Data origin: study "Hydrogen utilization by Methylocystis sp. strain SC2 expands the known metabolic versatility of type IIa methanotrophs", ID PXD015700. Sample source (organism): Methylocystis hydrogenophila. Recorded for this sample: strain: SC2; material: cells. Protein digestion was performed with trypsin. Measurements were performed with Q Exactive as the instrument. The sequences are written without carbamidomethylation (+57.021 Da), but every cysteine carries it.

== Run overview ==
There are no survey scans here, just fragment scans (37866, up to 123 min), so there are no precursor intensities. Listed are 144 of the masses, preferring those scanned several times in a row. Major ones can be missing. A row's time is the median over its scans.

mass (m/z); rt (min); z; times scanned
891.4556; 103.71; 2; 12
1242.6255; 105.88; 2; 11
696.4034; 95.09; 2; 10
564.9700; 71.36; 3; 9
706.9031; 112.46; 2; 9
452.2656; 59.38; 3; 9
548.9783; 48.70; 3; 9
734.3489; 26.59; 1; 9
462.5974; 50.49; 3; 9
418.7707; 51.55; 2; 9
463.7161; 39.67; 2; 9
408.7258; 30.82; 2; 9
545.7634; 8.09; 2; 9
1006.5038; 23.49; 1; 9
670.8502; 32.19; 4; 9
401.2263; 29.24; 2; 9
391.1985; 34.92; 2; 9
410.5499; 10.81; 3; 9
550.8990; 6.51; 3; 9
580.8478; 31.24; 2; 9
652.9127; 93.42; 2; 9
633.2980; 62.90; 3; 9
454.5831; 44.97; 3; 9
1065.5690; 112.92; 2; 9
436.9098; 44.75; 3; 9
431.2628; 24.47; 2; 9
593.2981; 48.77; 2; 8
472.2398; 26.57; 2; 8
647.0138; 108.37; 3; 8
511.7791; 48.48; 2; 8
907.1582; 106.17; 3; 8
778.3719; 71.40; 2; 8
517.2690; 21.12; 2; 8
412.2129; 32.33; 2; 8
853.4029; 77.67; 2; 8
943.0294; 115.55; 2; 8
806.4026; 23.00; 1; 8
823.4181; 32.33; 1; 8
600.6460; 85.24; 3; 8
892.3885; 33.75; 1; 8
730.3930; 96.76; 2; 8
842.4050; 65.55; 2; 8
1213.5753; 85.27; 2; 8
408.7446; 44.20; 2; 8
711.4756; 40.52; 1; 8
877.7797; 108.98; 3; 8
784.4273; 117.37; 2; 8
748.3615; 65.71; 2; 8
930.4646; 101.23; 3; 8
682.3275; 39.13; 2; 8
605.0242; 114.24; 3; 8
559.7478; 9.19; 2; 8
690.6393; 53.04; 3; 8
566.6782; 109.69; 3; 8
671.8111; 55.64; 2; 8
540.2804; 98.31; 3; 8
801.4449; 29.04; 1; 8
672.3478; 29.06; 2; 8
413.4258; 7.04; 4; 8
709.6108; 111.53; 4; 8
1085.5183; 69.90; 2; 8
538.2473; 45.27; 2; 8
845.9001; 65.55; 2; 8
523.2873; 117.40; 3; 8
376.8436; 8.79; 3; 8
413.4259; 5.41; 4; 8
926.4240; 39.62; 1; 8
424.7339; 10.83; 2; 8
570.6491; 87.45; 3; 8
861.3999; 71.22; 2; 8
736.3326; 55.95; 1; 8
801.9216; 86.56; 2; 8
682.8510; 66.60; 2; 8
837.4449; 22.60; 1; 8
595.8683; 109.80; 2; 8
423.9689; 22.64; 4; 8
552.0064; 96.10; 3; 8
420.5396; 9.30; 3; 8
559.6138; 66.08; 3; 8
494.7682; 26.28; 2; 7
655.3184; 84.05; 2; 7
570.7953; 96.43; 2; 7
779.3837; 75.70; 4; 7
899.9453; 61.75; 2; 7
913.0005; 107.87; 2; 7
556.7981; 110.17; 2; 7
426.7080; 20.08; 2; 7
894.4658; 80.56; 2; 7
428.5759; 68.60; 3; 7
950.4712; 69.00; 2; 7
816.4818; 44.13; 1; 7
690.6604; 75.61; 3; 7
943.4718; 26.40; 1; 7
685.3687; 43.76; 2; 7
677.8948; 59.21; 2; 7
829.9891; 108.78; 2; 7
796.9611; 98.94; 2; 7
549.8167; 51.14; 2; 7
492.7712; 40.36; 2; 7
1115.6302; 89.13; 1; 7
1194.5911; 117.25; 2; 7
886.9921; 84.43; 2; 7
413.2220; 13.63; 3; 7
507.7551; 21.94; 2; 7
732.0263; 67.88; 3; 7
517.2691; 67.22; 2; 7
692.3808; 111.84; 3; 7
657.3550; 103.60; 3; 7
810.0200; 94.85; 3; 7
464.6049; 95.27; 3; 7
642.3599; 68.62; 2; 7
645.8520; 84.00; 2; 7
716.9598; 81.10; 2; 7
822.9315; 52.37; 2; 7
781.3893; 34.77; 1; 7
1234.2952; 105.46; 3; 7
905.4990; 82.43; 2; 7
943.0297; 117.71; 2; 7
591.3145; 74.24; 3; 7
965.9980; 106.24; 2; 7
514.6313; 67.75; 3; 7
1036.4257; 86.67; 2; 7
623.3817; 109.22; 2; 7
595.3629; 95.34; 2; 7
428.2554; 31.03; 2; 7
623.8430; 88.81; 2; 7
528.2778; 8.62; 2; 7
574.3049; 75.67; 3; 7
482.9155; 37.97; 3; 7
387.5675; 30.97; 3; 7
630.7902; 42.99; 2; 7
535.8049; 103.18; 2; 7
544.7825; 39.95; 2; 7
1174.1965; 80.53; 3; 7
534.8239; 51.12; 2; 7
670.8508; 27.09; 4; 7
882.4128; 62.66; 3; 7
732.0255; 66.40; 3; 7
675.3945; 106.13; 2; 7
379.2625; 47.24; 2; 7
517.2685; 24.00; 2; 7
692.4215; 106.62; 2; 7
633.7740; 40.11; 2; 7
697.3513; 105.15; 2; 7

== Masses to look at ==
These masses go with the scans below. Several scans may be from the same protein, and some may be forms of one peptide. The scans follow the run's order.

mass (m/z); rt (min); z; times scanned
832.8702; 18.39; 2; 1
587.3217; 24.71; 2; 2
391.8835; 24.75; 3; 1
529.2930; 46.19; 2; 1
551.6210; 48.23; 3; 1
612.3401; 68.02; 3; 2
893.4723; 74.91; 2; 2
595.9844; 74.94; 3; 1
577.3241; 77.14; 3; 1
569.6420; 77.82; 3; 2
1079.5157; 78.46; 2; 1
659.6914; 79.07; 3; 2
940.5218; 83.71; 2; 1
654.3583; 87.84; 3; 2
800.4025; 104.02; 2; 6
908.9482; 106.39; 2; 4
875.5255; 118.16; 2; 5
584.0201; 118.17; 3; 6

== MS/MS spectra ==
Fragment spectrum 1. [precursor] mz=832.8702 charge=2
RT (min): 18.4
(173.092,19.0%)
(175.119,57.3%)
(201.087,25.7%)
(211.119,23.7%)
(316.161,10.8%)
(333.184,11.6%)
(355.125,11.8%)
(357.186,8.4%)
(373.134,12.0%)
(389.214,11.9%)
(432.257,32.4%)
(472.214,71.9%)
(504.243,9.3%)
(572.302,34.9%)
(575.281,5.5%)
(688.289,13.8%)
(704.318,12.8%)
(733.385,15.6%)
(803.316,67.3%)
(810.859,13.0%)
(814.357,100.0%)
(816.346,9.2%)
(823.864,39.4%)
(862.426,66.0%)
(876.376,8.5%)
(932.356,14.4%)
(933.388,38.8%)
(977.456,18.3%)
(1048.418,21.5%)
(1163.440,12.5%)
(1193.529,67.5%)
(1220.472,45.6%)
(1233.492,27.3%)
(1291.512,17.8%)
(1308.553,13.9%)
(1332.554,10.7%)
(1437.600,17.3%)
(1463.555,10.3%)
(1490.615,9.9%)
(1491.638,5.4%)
Peak identities: no assignments
First choice: unassigned
Several fragments fit a peptide of similar m/z: AEGDAGDDGGDEADVDR, 2+, precursor 832.32. Ions: 175.119 = y_1, 201.087 = b_2, 373.134 = b_4, 389.214 = y_3, 504.243 = y_4, 575.281 = y_5, 704.318 = y_6, 933.388 = y_9, 1048.418 = y_10, 1163.440 = y_11, 1220.472 = y_12, 1463.555 = y_15

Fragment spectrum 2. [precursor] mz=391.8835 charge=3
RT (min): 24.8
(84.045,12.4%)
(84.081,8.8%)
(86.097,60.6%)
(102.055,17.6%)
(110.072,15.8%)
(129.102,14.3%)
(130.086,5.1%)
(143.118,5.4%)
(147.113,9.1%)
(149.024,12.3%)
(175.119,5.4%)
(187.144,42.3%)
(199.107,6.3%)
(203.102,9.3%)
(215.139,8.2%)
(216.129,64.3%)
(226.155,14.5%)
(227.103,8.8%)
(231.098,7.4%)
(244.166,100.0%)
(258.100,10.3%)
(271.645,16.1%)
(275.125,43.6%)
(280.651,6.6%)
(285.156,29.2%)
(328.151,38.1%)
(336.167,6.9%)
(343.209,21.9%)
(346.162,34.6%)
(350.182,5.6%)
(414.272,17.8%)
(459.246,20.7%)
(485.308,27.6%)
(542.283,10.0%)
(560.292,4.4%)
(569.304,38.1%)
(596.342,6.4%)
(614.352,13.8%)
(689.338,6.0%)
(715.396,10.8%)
Peak identities: 84.045 = imm. E-H2O, 84.081 = imm. K-NH3, 86.097 = imm. L/I, 102.055 = imm. E, 110.072 = imm. H, 129.102 = y_1-H2O, 130.086 = y_1-NH3, 147.113 = y_1, 187.144 = int IT-CO, 203.102 = int TE-CO, 215.139 = int IT, 226.155 = y_2-H2O, 231.098 = int TE, 244.166 = y_2, 271.645 = b_5-H2O++, 275.125 = b_2, 280.651 = b_5++, 328.151 = b_3-H2O, 336.167 = b_6-H2O++, 346.162 = b_3, 414.272 = y_4, 459.246 = b_4, 485.308 = y_5, 542.283 = b_5-H2O, 560.292 = b_5, 596.342 = y_6-H2O, 614.352 = y_6, 689.338 = b_6, 715.396 = y_7
First choice: HHAITEAGLPK
Estimated confidence: confident, 99%
Protein: Cytochrome c domain-containing protein (F7D13_10705, A0ABX6EJY8, Methylocystis rosea)

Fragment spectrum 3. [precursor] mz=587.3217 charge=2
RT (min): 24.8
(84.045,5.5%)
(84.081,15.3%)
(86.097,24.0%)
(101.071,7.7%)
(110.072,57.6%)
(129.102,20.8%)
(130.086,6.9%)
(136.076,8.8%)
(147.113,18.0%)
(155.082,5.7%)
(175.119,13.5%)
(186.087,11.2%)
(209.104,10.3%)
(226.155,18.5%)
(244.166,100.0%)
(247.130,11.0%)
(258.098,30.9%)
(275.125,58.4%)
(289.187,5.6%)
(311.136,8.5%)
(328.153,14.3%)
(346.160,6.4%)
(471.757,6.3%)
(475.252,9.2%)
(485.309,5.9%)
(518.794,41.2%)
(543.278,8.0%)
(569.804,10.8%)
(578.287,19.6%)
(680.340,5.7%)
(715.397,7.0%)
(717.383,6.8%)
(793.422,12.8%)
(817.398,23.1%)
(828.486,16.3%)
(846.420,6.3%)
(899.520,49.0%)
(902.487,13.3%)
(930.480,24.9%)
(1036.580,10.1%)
The same neutral mass as scan 2, in a different charge state and at about the same time. Shared peaks include that scan's b_2, b_3, y_1, y_2, y_5 and y_7.
Peak identities: 84.045 = imm. E-H2O, 84.081 = imm. K-NH3, 86.097 = imm. L/I, 110.072 = imm. H, 129.102 = y_1-H2O, 130.086 = y_1-NH3, 147.113 = y_1, 209.104 = int HA, 226.155 = y_2-H2O, 244.166 = y_2, 247.130 = a_2, 275.125 = b_2, 328.153 = b_3-H2O, 346.160 = b_3, 485.309 = y_5, 518.794 = y_10++, 715.397 = y_7, 817.398 = b_8, 828.486 = y_8, 899.520 = y_9, 902.487 = a_9, 930.480 = b_9, 1036.580 = y_10
First choice: HHAITEAGLPK
Estimated confidence: confident, 99%
Protein: Cytochrome c domain-containing protein (F7D13_10705, A0ABX6EJY8, Methylocystis rosea)

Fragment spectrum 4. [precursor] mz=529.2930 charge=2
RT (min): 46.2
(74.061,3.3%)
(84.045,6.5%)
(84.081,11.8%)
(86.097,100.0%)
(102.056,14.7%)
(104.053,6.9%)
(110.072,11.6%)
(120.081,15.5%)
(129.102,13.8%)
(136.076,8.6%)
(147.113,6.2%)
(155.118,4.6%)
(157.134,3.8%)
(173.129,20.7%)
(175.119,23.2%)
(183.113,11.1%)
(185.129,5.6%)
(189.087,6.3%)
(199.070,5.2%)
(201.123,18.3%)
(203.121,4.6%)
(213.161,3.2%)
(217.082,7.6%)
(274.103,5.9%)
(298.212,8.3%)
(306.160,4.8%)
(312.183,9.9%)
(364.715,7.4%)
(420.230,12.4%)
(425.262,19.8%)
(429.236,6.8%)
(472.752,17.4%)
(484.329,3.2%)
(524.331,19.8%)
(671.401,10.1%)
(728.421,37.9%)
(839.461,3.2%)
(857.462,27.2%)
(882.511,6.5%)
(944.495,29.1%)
Peak identities: 84.045 = imm. E-H2O, 86.097 = imm. L/I, 102.056 = imm. E, 110.072 = imm. H, 120.081 = imm. F, 173.129 = a_2, 175.119 = y_1, 183.113 = b_2-H2O, 189.087 = int SE-CO, 199.070 = int SE-H2O, 201.123 = b_2, 213.161 = int VL, 217.082 = int SE, 274.103 = int SEG, 364.715 = y_6++, 420.230 = y_7-H2O++, 425.262 = y_3, 429.236 = y_7++, 472.752 = y_8++, 524.331 = y_4, 671.401 = y_5, 728.421 = y_6, 839.461 = y_7-H2O, 857.462 = y_7, 944.495 = y_8
First choice: LSEGFVLHR
Estimated confidence: confident, 99%
Protein: Cyclic nucleotide-binding domain-containing protein (F7D13_09525, A0ABX6EHY3, Methylocystis rosea)

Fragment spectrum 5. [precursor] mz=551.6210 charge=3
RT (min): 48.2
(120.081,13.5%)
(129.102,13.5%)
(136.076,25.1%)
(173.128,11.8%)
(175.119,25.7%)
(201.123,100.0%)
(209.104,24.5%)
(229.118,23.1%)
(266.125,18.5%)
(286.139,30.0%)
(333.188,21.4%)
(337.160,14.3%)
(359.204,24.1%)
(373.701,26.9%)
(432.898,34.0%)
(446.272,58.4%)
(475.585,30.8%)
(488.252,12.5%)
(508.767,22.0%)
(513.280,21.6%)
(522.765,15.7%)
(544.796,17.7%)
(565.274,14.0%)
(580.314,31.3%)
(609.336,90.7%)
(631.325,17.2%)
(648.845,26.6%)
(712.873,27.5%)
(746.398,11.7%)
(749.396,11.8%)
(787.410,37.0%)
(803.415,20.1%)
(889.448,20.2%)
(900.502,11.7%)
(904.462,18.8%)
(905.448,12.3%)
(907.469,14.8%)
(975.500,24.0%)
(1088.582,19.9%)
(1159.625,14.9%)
Peak identities: 136.076 = imm. Y, 175.119 = y_1, 201.123 = a_2, 209.104 = int AH, 229.118 = b_2, 266.125 = int GAH, 286.139 = b_3, 333.188 = y_3, 337.160 = int GAHA, 373.701 = y_6++, 446.272 = y_4, 475.585 = y_14+++, 488.252 = y_9++, 513.280 = y_15+++, 522.765 = b_11++, 544.796 = y_10++, 565.274 = b_6, 580.314 = y_11++, 609.336 = y_5, 648.845 = y_12++, 712.873 = y_14++, 746.398 = y_6, 749.396 = b_8, 803.415 = y_7, 889.448 = b_10-H2O, 904.462 = y_8, 907.469 = b_10, 975.500 = y_9, 1088.582 = y_10, 1159.625 = y_11
First choice: DLGAHALATGHYISAR
Estimated confidence: confident, 99%
Protein: tRNA-specific 2-thiouridylase MnmA (mnmA, A0A3G8M2I4, Methylocystis rosea)

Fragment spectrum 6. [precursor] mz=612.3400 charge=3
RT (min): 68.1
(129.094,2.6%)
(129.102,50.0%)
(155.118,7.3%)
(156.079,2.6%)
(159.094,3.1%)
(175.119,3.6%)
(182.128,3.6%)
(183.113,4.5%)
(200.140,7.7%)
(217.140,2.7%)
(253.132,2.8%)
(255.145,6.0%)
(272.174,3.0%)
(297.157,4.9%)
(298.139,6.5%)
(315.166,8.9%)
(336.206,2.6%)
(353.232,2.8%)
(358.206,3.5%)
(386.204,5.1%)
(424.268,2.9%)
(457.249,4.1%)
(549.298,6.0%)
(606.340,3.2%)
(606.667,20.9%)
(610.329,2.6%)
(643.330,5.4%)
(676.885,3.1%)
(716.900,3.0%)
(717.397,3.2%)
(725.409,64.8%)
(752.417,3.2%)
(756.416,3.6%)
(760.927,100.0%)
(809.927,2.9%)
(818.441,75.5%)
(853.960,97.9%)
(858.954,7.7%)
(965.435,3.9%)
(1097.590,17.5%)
Peak identities: 159.094 = imm. W, 175.119 = y_1, 182.128 = b_2-H2O, 183.113 = b_2-NH3, 200.140 = b_2, 255.145 = y_2-NH3, 272.174 = y_2, 297.157 = b_3-H2O, 298.139 = b_3-NH3, 315.166 = b_3, 353.232 = int PVR, 358.206 = a_4, 386.204 = b_4, 424.268 = int APVR, 457.249 = y_4, 549.298 = y_9++, 606.340 = parent-H2O+++, 606.667 = parent-NH3+++, 643.330 = y_5, 676.885 = y_11++, 716.900 = y_12-NH3++, 717.397 = y_12-NH3++ isotope, 725.409 = y_12++, 752.417 = y_13-NH3++, 756.416 = y_6, 760.927 = y_13++, 809.927 = y_14-NH3++, 818.441 = y_14++, 853.960 = y_15++, 1097.590 = y_9
First choice: KADAPVRPPFLWNAPR
Estimated confidence: confident, 99%
Protein: Cytochrome c domain-containing protein (F7D13_10705, A0ABX6EJY8, Methylocystis rosea)

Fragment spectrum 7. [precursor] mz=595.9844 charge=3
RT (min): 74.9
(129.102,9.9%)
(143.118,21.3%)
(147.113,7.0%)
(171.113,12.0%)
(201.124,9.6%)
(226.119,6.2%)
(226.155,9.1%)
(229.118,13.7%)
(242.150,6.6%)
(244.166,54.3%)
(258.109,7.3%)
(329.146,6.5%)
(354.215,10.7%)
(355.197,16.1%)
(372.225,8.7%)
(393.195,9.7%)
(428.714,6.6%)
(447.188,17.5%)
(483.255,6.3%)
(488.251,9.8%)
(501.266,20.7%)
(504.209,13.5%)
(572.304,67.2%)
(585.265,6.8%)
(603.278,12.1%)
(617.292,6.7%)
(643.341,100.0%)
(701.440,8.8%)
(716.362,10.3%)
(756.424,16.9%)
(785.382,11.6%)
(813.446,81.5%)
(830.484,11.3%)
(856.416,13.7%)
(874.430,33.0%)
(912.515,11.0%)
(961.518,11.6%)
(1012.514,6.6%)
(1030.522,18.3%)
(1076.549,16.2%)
Peak identities: 129.102 = a_2, 143.118 = int AV-CO, 147.113 = y_1, 171.113 = int AV, 201.124 = int IS, 226.119 = int QP, 226.155 = a_3, 229.118 = int DI, 242.150 = int GLA, 244.166 = y_2, 258.109 = int EQ, 329.146 = int AEQ, 354.215 = y_3-H2O, 355.197 = y_3-NH3, 372.225 = y_3, 447.188 = int PAYD, 483.255 = y_4-H2O, 488.251 = b_5, 501.266 = y_4, 572.304 = y_5, 585.265 = b_6-H2O, 603.278 = b_6, 643.341 = y_6, 716.362 = b_7, 756.424 = y_7, 785.382 = b_8-H2O, 813.446 = y_8, 856.416 = b_9-H2O, 874.430 = b_9, 912.515 = y_9, 1012.514 = b_11-H2O, 1030.522 = b_11
First choice: VGPAYDISAVGLAAEQPK
Estimated confidence: confident, 99%
Protein: Cytochrome c domain-containing protein (F7D13_10705, A0ABX6EJY8, Methylocystis rosea)

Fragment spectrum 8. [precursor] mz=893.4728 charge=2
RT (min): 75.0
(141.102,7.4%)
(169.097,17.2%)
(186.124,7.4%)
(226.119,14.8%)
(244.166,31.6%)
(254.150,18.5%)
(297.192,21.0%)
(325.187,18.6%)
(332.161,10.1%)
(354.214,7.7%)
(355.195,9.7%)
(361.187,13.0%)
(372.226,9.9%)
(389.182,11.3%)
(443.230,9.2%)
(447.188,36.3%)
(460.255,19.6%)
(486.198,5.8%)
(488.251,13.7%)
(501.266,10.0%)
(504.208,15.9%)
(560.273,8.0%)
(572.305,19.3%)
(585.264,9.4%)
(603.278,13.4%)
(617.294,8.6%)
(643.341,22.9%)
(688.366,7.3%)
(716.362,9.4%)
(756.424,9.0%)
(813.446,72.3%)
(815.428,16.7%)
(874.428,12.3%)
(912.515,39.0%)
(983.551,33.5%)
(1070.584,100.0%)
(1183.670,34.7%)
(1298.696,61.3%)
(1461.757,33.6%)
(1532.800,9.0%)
Same neutral mass as scan 7, in a different charge state and at about the same time. Recurring here: scan 7's y_2, y_3, y_4, y_5, y_6, y_7, y_8 and y_9.
Peak identities: 141.102 = int PA-CO, 169.097 = int PA, 226.119 = int QP, 244.166 = y_2, 254.150 = b_3, 297.192 = a_4, 325.187 = b_4, 332.161 = int PAY, 354.214 = y_3-H2O, 355.195 = y_3-NH3, 372.226 = y_3, 389.182 = int GPAY, 447.188 = int PAYD, 460.255 = a_5, 488.251 = b_5, 501.266 = y_4, 560.273 = int PAYDI, 572.305 = y_5, 585.264 = b_6-H2O, 603.278 = b_6, 643.341 = y_6, 688.366 = a_7, 716.362 = b_7, 756.424 = y_7, 813.446 = y_8, 815.428 = y_16++, 874.428 = b_9, 912.515 = y_9, 983.551 = y_10, 1070.584 = y_11, 1183.670 = y_12, 1298.696 = y_13, 1461.757 = y_14, 1532.800 = y_15
First choice: VGPAYDISAVGLAAEQPK
Estimated confidence: confident, 99%
Protein: Cytochrome c domain-containing protein (F7D13_10705, A0ABX6EJY8, Methylocystis rosea)

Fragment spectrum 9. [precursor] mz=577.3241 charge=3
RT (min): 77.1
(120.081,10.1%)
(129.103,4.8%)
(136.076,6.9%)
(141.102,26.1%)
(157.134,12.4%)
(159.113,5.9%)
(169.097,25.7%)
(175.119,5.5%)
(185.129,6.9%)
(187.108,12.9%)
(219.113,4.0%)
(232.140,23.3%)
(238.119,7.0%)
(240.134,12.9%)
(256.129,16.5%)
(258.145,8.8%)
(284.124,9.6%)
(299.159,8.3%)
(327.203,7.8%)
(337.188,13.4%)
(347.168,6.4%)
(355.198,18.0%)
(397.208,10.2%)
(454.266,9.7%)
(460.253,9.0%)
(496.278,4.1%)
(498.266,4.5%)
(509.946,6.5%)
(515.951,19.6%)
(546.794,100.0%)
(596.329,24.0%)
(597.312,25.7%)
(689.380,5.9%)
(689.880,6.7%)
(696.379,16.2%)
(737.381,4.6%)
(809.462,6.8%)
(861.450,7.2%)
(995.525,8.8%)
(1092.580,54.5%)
Peak identities: 141.102 = int AP-CO, 157.134 = a_2, 159.113 = int SV-CO, 169.097 = int AP, 175.119 = y_1, 185.129 = b_2, 187.108 = int SV, 232.140 = y_2, 238.119 = int PAS-H2O, 240.134 = int APA, 256.129 = int PAS, 258.145 = int ASV, 284.124 = int PGE, 299.159 = y_5++, 347.168 = y_3, 355.198 = int PASV, 397.208 = int PGEI, 454.266 = int PASVV, 460.253 = y_4, 496.278 = int PGEIV, 498.266 = y_9++, 515.951 = y_15+++, 546.794 = y_10++, 596.329 = y_11++, 597.312 = y_5, 689.380 = y_13++, 689.880 = y_13++ isotope, 696.379 = y_6, 809.462 = y_7, 995.525 = y_9, 1092.580 = y_10
First choice: LAPASVVPGEIVHLDGR
Estimated confidence: confident, 99%
Protein: tRNA-specific 2-thiouridylase MnmA (mnmA, A0A3G8M2I4, Methylocystis rosea)

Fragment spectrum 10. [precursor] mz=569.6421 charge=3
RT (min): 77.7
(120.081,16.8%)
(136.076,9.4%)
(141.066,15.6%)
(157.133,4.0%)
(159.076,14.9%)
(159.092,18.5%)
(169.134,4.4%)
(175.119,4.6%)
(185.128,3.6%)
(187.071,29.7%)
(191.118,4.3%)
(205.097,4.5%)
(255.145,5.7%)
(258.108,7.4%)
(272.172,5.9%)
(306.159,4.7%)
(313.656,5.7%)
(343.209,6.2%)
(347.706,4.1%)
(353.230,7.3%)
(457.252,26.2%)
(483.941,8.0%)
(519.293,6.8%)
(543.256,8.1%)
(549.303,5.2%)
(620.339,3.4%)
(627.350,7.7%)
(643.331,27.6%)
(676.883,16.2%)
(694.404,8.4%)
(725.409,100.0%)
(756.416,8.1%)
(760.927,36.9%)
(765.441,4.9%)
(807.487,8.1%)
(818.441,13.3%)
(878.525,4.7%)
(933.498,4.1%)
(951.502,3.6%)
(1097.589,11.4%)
Relative to scan 6, the neutral mass is about 128.09 Da lighter. Shared peaks include scan 6's y_5, y_6, y_9, y_9++, y_11++, y_12++, y_13++ and y_14++. Shifted by that mass: scan 6's b_3 to 187.071 (b_2 here), b_4 to 258.108 (b_3 here).
Peak identities: 120.081 = imm. F, 159.076 = a_2, 159.092 = imm. W, 175.119 = y_1, 187.071 = b_2, 255.145 = y_2-NH3, 258.108 = b_3, 272.172 = y_2, 313.656 = y_5-NH3++, 343.209 = y_3, 353.230 = int PVR, 457.252 = y_4, 483.941 = y_12+++, 549.303 = y_9++, 627.350 = y_10++, 643.331 = y_5, 676.883 = y_11++, 694.404 = int PVRPPF, 725.409 = y_12++, 756.416 = y_6, 760.927 = y_13++, 818.441 = y_14++, 933.498 = b_9-H2O, 951.502 = b_9, 1097.589 = y_9
First choice: ADAPVRPPFLWNAPR
Estimated confidence: confident, 99%
Protein: Cytochrome c domain-containing protein (F7D13_10705, A0ABX6EJY8, Methylocystis rosea)

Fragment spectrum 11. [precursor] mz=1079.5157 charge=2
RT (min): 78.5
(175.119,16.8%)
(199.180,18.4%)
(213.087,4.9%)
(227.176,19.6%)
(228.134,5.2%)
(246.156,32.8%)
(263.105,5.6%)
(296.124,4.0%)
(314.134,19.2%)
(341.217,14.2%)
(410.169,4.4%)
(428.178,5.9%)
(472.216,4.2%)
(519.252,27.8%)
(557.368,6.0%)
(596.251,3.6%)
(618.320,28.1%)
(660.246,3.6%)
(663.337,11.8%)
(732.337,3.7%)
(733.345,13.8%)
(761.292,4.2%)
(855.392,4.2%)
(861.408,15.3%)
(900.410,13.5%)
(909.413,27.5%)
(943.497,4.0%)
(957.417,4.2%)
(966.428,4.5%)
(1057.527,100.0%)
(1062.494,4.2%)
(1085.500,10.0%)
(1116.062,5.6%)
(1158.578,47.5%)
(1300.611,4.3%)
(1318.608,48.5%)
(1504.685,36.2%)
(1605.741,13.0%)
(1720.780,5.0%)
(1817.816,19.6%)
Peak identities: 175.119 = y_1, 199.180 = a_2, 213.087 = int PD, 227.176 = b_2, 228.134 = int LN, 246.156 = y_2, 296.124 = int PDT-H2O, 314.134 = int PDT, 341.217 = b_3, 428.178 = int NPDT, 519.252 = y_5, 618.320 = y_6, 660.246 = int PDTWC, 733.345 = y_7, 761.292 = int PDTWCT, 861.408 = y_8, 900.410 = y_16-H2O++, 909.413 = y_16++, 966.428 = y_17++, 1057.527 = y_10, 1158.578 = y_11, 1318.608 = y_12, 1504.685 = y_13, 1605.741 = y_14, 1817.816 = y_16
First choice: LLNPDTWCTPVQDVGTDAR
Estimated confidence: confident, 99%
Protein: Cytochrome c domain-containing protein (F7D13_10705, A0ABX6EJY8, Methylocystis rosea)

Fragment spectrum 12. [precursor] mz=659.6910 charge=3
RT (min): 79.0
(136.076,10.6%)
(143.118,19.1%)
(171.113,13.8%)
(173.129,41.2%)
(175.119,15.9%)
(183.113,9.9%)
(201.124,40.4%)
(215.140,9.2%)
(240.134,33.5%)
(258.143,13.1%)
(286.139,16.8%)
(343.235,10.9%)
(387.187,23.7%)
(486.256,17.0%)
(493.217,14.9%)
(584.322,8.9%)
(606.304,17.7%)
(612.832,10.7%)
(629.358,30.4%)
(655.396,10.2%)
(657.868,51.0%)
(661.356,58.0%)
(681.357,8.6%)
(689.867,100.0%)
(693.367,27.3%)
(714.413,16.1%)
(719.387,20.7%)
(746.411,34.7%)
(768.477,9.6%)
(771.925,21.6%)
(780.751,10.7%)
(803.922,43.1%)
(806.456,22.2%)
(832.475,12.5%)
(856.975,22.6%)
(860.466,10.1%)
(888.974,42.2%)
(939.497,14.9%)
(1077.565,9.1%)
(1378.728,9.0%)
Peak identities: 143.118 = int GL-CO, 171.113 = int GL, 173.129 = a_2, 175.119 = y_1, 183.113 = b_2-H2O, 201.124 = b_2, 240.134 = b_3-H2O, 258.143 = b_3, 286.139 = int GLD, 387.187 = int TGLD, 486.256 = b_5, 493.217 = y_4, 584.322 = y_10++, 606.304 = y_5, 612.832 = y_11++, 629.358 = y_12-CH4SO++, 657.868 = y_13-CH4SO++, 661.356 = y_12++, 681.357 = y_13-NH3++, 689.867 = y_13++, 714.413 = y_14-CH4SO++, 719.387 = y_6, 746.411 = y_14++, 768.477 = y_7-CH4SO, 771.925 = y_15-CH4SO++, 803.922 = y_15++, 832.475 = y_7, 856.975 = y_17-CH4SO++, 860.466 = y_16++, 888.974 = y_17++, 939.497 = y_18++, 1378.728 = y_13
First choice: VTGLDIGPGPTHIILGNM[+15.9949]R
Estimated confidence: confident, 99%
Protein: Cytochrome c domain-containing protein (F7D13_10705, A0ABX6EJY8, Methylocystis rosea)

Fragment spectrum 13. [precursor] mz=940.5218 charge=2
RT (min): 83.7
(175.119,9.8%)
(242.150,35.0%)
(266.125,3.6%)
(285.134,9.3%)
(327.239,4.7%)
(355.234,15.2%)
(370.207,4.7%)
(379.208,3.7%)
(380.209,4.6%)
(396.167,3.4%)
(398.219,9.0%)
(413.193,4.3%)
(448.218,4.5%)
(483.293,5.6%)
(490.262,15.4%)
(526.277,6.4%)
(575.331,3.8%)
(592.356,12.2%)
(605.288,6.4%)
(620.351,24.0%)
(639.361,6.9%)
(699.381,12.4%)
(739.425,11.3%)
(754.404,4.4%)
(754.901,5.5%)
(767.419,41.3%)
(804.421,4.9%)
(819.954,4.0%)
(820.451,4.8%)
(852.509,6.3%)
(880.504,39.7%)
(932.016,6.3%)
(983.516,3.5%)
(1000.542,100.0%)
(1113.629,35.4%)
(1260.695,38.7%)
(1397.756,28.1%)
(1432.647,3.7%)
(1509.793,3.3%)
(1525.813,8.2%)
Peak identities: 175.119 = y_1, 242.150 = b_3, 266.125 = int QH, 285.134 = int HF, 327.239 = a_4, 355.234 = b_4, 379.208 = int LQH, 398.219 = int HFI, 413.193 = int QHF, 483.293 = b_5, 490.262 = y_4, 526.277 = int LQHF, 592.356 = a_6, 620.351 = b_6, 699.381 = y_12++, 739.425 = a_7, 754.404 = y_13-H2O++, 754.901 = y_13-NH3++, 767.419 = b_7, 804.421 = y_7, 819.954 = y_14++, 820.451 = y_14++ isotope, 852.509 = a_8, 880.504 = b_8, 932.016 = parent-NH3++, 983.516 = y_9-NH3, 1000.542 = y_9, 1113.629 = y_10, 1260.695 = y_11, 1397.756 = y_12, 1525.813 = y_13
First choice: GAILQHFIPVTVNSVER
Estimated confidence: confident, 99%
Protein: a variant or close relative of Cytochrome c domain-containing protein (F7D13_10705, A0ABX6EJY8, Methylocystis rosea)

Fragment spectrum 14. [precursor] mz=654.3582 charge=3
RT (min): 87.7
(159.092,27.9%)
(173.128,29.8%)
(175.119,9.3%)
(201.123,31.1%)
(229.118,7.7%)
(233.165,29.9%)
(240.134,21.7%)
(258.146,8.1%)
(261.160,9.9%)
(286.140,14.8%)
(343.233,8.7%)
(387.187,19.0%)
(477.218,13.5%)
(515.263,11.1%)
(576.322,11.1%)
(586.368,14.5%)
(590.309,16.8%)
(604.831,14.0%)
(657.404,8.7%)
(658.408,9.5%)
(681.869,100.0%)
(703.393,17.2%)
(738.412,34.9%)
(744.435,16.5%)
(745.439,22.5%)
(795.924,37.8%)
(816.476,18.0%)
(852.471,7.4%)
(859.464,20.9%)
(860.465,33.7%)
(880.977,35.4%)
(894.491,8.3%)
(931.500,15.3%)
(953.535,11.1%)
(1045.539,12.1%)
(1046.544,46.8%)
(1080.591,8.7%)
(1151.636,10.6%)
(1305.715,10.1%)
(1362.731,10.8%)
Relative to scan 12, the neutral mass is about 16.00 Da lighter. Recurring here: that scan's b_2, b_3 and y_1. Moved by the same mass, divided by the ion's charge: that scan's y_5 to 590.309, y_6 to 703.393, y_7 to 816.476, y_10++ to 576.322, y_11++ to 604.831.
Peak identities: 173.128 = a_2, 175.119 = y_1, 201.123 = b_2, 229.118 = int LD, 240.134 = b_3-H2O, 258.146 = b_3, 286.140 = int GLD, 387.187 = int TGLD, 576.322 = y_10++, 590.309 = y_5, 604.831 = y_11++, 681.869 = y_13++, 703.393 = y_6, 738.412 = y_14++, 795.924 = y_15++, 816.476 = y_7, 852.471 = y_16++, 880.977 = y_17++, 931.500 = y_18++, 953.535 = y_8, 1151.636 = y_10, 1305.715 = y_12, 1362.731 = y_13
First choice: VTGLDIGPGPTHIILGNMR
Estimated confidence: confident, 99%
Protein: Cytochrome c domain-containing protein (F7D13_10705, A0ABX6EJY8, Methylocystis rosea)

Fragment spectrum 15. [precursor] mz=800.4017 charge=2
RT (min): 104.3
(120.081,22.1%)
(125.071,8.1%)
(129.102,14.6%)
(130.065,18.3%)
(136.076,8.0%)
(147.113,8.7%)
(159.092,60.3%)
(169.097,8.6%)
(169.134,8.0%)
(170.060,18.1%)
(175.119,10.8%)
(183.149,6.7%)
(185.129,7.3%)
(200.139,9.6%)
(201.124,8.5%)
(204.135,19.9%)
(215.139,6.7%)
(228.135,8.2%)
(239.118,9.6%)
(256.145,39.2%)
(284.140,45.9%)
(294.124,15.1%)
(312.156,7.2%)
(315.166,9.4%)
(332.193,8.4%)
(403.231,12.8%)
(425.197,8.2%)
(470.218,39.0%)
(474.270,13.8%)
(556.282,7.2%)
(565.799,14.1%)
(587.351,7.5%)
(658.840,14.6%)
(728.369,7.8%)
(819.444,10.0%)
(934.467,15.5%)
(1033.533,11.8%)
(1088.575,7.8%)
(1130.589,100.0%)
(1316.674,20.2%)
Peak identities: 129.102 = y_1-H2O, 147.113 = y_1, 159.092 = imm. W, 185.129 = int LA, 204.135 = y_2, 256.145 = a_2, 284.140 = b_2, 312.156 = int PVD, 315.166 = y_3-NH3, 332.193 = y_3, 403.231 = y_4, 470.218 = b_3, 474.270 = y_5, 565.799 = y_11++, 587.351 = y_6, 658.840 = y_12++, 819.444 = y_8, 934.467 = y_9, 1033.533 = y_10, 1130.589 = y_11, 1316.674 = y_12
First choice: WPWPVDTMLAAQGK
Estimated confidence: confident, 99%
Protein: Cytochrome c domain-containing protein (F7D13_10705, A0ABX6EJY8, Methylocystis rosea)

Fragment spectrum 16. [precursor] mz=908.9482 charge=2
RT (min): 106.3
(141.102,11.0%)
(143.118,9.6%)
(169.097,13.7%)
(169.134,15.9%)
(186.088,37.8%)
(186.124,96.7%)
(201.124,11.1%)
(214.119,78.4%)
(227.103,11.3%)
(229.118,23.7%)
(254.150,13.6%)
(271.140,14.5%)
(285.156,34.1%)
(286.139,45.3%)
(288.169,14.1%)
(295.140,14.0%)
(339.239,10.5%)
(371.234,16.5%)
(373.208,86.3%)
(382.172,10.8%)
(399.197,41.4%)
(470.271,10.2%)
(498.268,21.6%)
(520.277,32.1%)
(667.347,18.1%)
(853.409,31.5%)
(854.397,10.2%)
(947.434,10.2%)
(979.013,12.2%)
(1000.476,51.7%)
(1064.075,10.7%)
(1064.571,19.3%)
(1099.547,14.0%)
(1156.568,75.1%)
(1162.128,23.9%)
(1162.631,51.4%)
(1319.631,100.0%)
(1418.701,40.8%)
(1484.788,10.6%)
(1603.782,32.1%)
Peak identities: 186.088 = int GQ, 186.124 = a_2, 214.119 = b_2, 227.103 = int PE, 271.140 = b_3, 285.156 = int VGQ, 373.208 = y_3, 382.172 = b_4-NH3, 399.197 = b_4, 470.271 = a_5, 498.268 = b_5, 520.277 = y_4, 667.347 = y_5, 853.409 = y_7, 1000.476 = y_8, 1099.547 = y_9, 1156.568 = y_10, 1319.631 = y_11, 1418.701 = y_12, 1603.782 = y_14
First choice: NVGQVYGVFGEFFPEK
Estimated confidence: confident, 99%
Protein: Cytochrome c domain-containing protein (F7D13_10705, A0ABX6EJY8, Methylocystis rosea)

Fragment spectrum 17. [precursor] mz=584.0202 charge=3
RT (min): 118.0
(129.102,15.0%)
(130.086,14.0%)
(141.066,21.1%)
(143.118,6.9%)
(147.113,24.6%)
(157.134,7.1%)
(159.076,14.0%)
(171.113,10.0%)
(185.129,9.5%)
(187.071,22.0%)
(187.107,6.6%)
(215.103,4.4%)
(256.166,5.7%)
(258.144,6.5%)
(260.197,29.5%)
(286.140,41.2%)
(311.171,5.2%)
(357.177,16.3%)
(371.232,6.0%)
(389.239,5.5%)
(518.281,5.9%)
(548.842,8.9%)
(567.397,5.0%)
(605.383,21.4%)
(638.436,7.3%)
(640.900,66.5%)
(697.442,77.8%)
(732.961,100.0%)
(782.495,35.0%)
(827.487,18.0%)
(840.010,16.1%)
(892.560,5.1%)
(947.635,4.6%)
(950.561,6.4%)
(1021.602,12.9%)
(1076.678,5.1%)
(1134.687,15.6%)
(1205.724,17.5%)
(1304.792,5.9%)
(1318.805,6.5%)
Peak identities: 129.102 = y_1-H2O, 130.086 = y_1-NH3, 143.118 = int VA-CO, 147.113 = y_1, 157.134 = int AL-CO, 159.076 = a_2, 171.113 = int VA, 185.129 = int AL, 187.071 = b_2, 187.107 = int DV-CO, 215.103 = int DV, 256.166 = int ALA, 258.144 = a_3, 260.197 = y_2, 286.140 = b_3, 357.177 = b_4, 371.232 = y_3-H2O, 389.239 = y_3, 518.281 = y_4, 548.842 = y_9++, 605.383 = y_10++, 640.900 = y_11++, 697.442 = y_12++, 732.961 = y_13++, 782.495 = y_14++, 827.487 = y_7, 840.010 = y_15++
First choice: ADVALALLRPLVEELK
Estimated confidence: confident, 99%
Protein: a variant or close relative of Cytochrome c domain-containing protein (F7D13_10705, A0ABX6EJY8, Methylocystis rosea)

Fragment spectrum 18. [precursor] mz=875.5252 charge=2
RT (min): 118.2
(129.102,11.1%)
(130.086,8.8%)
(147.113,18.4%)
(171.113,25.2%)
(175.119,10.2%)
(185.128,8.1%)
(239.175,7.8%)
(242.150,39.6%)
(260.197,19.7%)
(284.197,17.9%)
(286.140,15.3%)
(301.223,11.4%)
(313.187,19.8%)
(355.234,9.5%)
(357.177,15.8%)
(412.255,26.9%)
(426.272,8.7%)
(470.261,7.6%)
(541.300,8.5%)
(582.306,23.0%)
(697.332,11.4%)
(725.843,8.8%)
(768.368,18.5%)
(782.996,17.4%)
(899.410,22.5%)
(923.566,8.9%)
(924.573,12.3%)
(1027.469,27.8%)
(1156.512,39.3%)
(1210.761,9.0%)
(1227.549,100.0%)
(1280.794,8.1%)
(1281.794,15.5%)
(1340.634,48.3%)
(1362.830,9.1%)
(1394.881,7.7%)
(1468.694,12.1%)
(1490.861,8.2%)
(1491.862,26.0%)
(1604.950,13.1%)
Same neutral mass as scan 17, in a different charge state and at about the same time. Recurring here: scan 17's b_3, b_4, y_1 and y_2.
Peak identities: 129.102 = y_1-H2O, 130.086 = y_1-NH3, 147.113 = y_1, 260.197 = y_2, 286.140 = b_3, 357.177 = b_4, 470.261 = b_5, 541.300 = b_6, 923.566 = b_9, 1280.794 = y_11, 1490.861 = b_14
First choice: ADVALALLRPLVEELK
Estimated confidence: fairly confident, 90%
Protein: a variant or close relative of Cytochrome c domain-containing protein (F7D13_10705, A0ABX6EJY8, Methylocystis rosea)

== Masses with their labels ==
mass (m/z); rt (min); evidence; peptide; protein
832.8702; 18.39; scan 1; unknown; -
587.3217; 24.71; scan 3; HHAITEAGLPK; Cytochrome c domain-containing protein (A0ABX6EJY8)
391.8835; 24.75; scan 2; HHAITEAGLPK; Cytochrome c domain-containing protein (A0ABX6EJY8)
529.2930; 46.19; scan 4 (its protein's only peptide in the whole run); LSEGFVLHR; Cyclic nucleotide-binding domain-containing protein (A0ABX6EHY3) (rests on one peptide)
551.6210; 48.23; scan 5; DLGAHALATGHYISAR; mnmA
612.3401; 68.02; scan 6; KADAPVRPPFLWNAPR; Cytochrome c domain-containing protein (A0ABX6EJY8)
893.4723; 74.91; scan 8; VGPAYDISAVGLAAEQPK; Cytochrome c domain-containing protein (A0ABX6EJY8)
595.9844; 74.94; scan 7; VGPAYDISAVGLAAEQPK; Cytochrome c domain-containing protein (A0ABX6EJY8)
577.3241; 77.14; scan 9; LAPASVVPGEIVHLDGR; mnmA
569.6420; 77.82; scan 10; ADAPVRPPFLWNAPR; Cytochrome c domain-containing protein (A0ABX6EJY8)
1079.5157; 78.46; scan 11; LLNPDTWCTPVQDVGTDAR; Cytochrome c domain-containing protein (A0ABX6EJY8)
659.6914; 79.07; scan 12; VTGLDIGPGPTHIILGNM[+15.9949]R; Cytochrome c domain-containing protein (A0ABX6EJY8)
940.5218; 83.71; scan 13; GAILQHFIPVTVNSVER; a variant or close relative of Cytochrome c domain-containing protein (A0ABX6EJY8)
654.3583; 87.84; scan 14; VTGLDIGPGPTHIILGNMR; Cytochrome c domain-containing protein (A0ABX6EJY8)
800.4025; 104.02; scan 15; WPWPVDTMLAAQGK; Cytochrome c domain-containing protein (A0ABX6EJY8)
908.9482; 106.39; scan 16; NVGQVYGVFGEFFPEK; Cytochrome c domain-containing protein (A0ABX6EJY8)
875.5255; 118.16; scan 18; ADVALALLRPLVEELK; a variant or close relative of Cytochrome c domain-containing protein (A0ABX6EJY8)
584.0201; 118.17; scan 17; ADVALALLRPLVEELK; a variant or close relative of Cytochrome c domain-containing protein (A0ABX6EJY8)

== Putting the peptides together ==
- Scans 2, 3, 6, 7, 8, 10, 11, 12, 13, 14, 15, 16, 17 and 18: 10 peptides of Cytochrome c domain-containing protein (F7D13_10705, A0ABX6EJY8, Methylocystis rosea) or of its close relatives.
- Scans 5 and 9: 2 peptides of tRNA-specific 2-thiouridylase MnmA (mnmA, A0A3G8M2I4, Methylocystis rosea). These scans cover residues 132-147 and 228-244 of its 410 residues.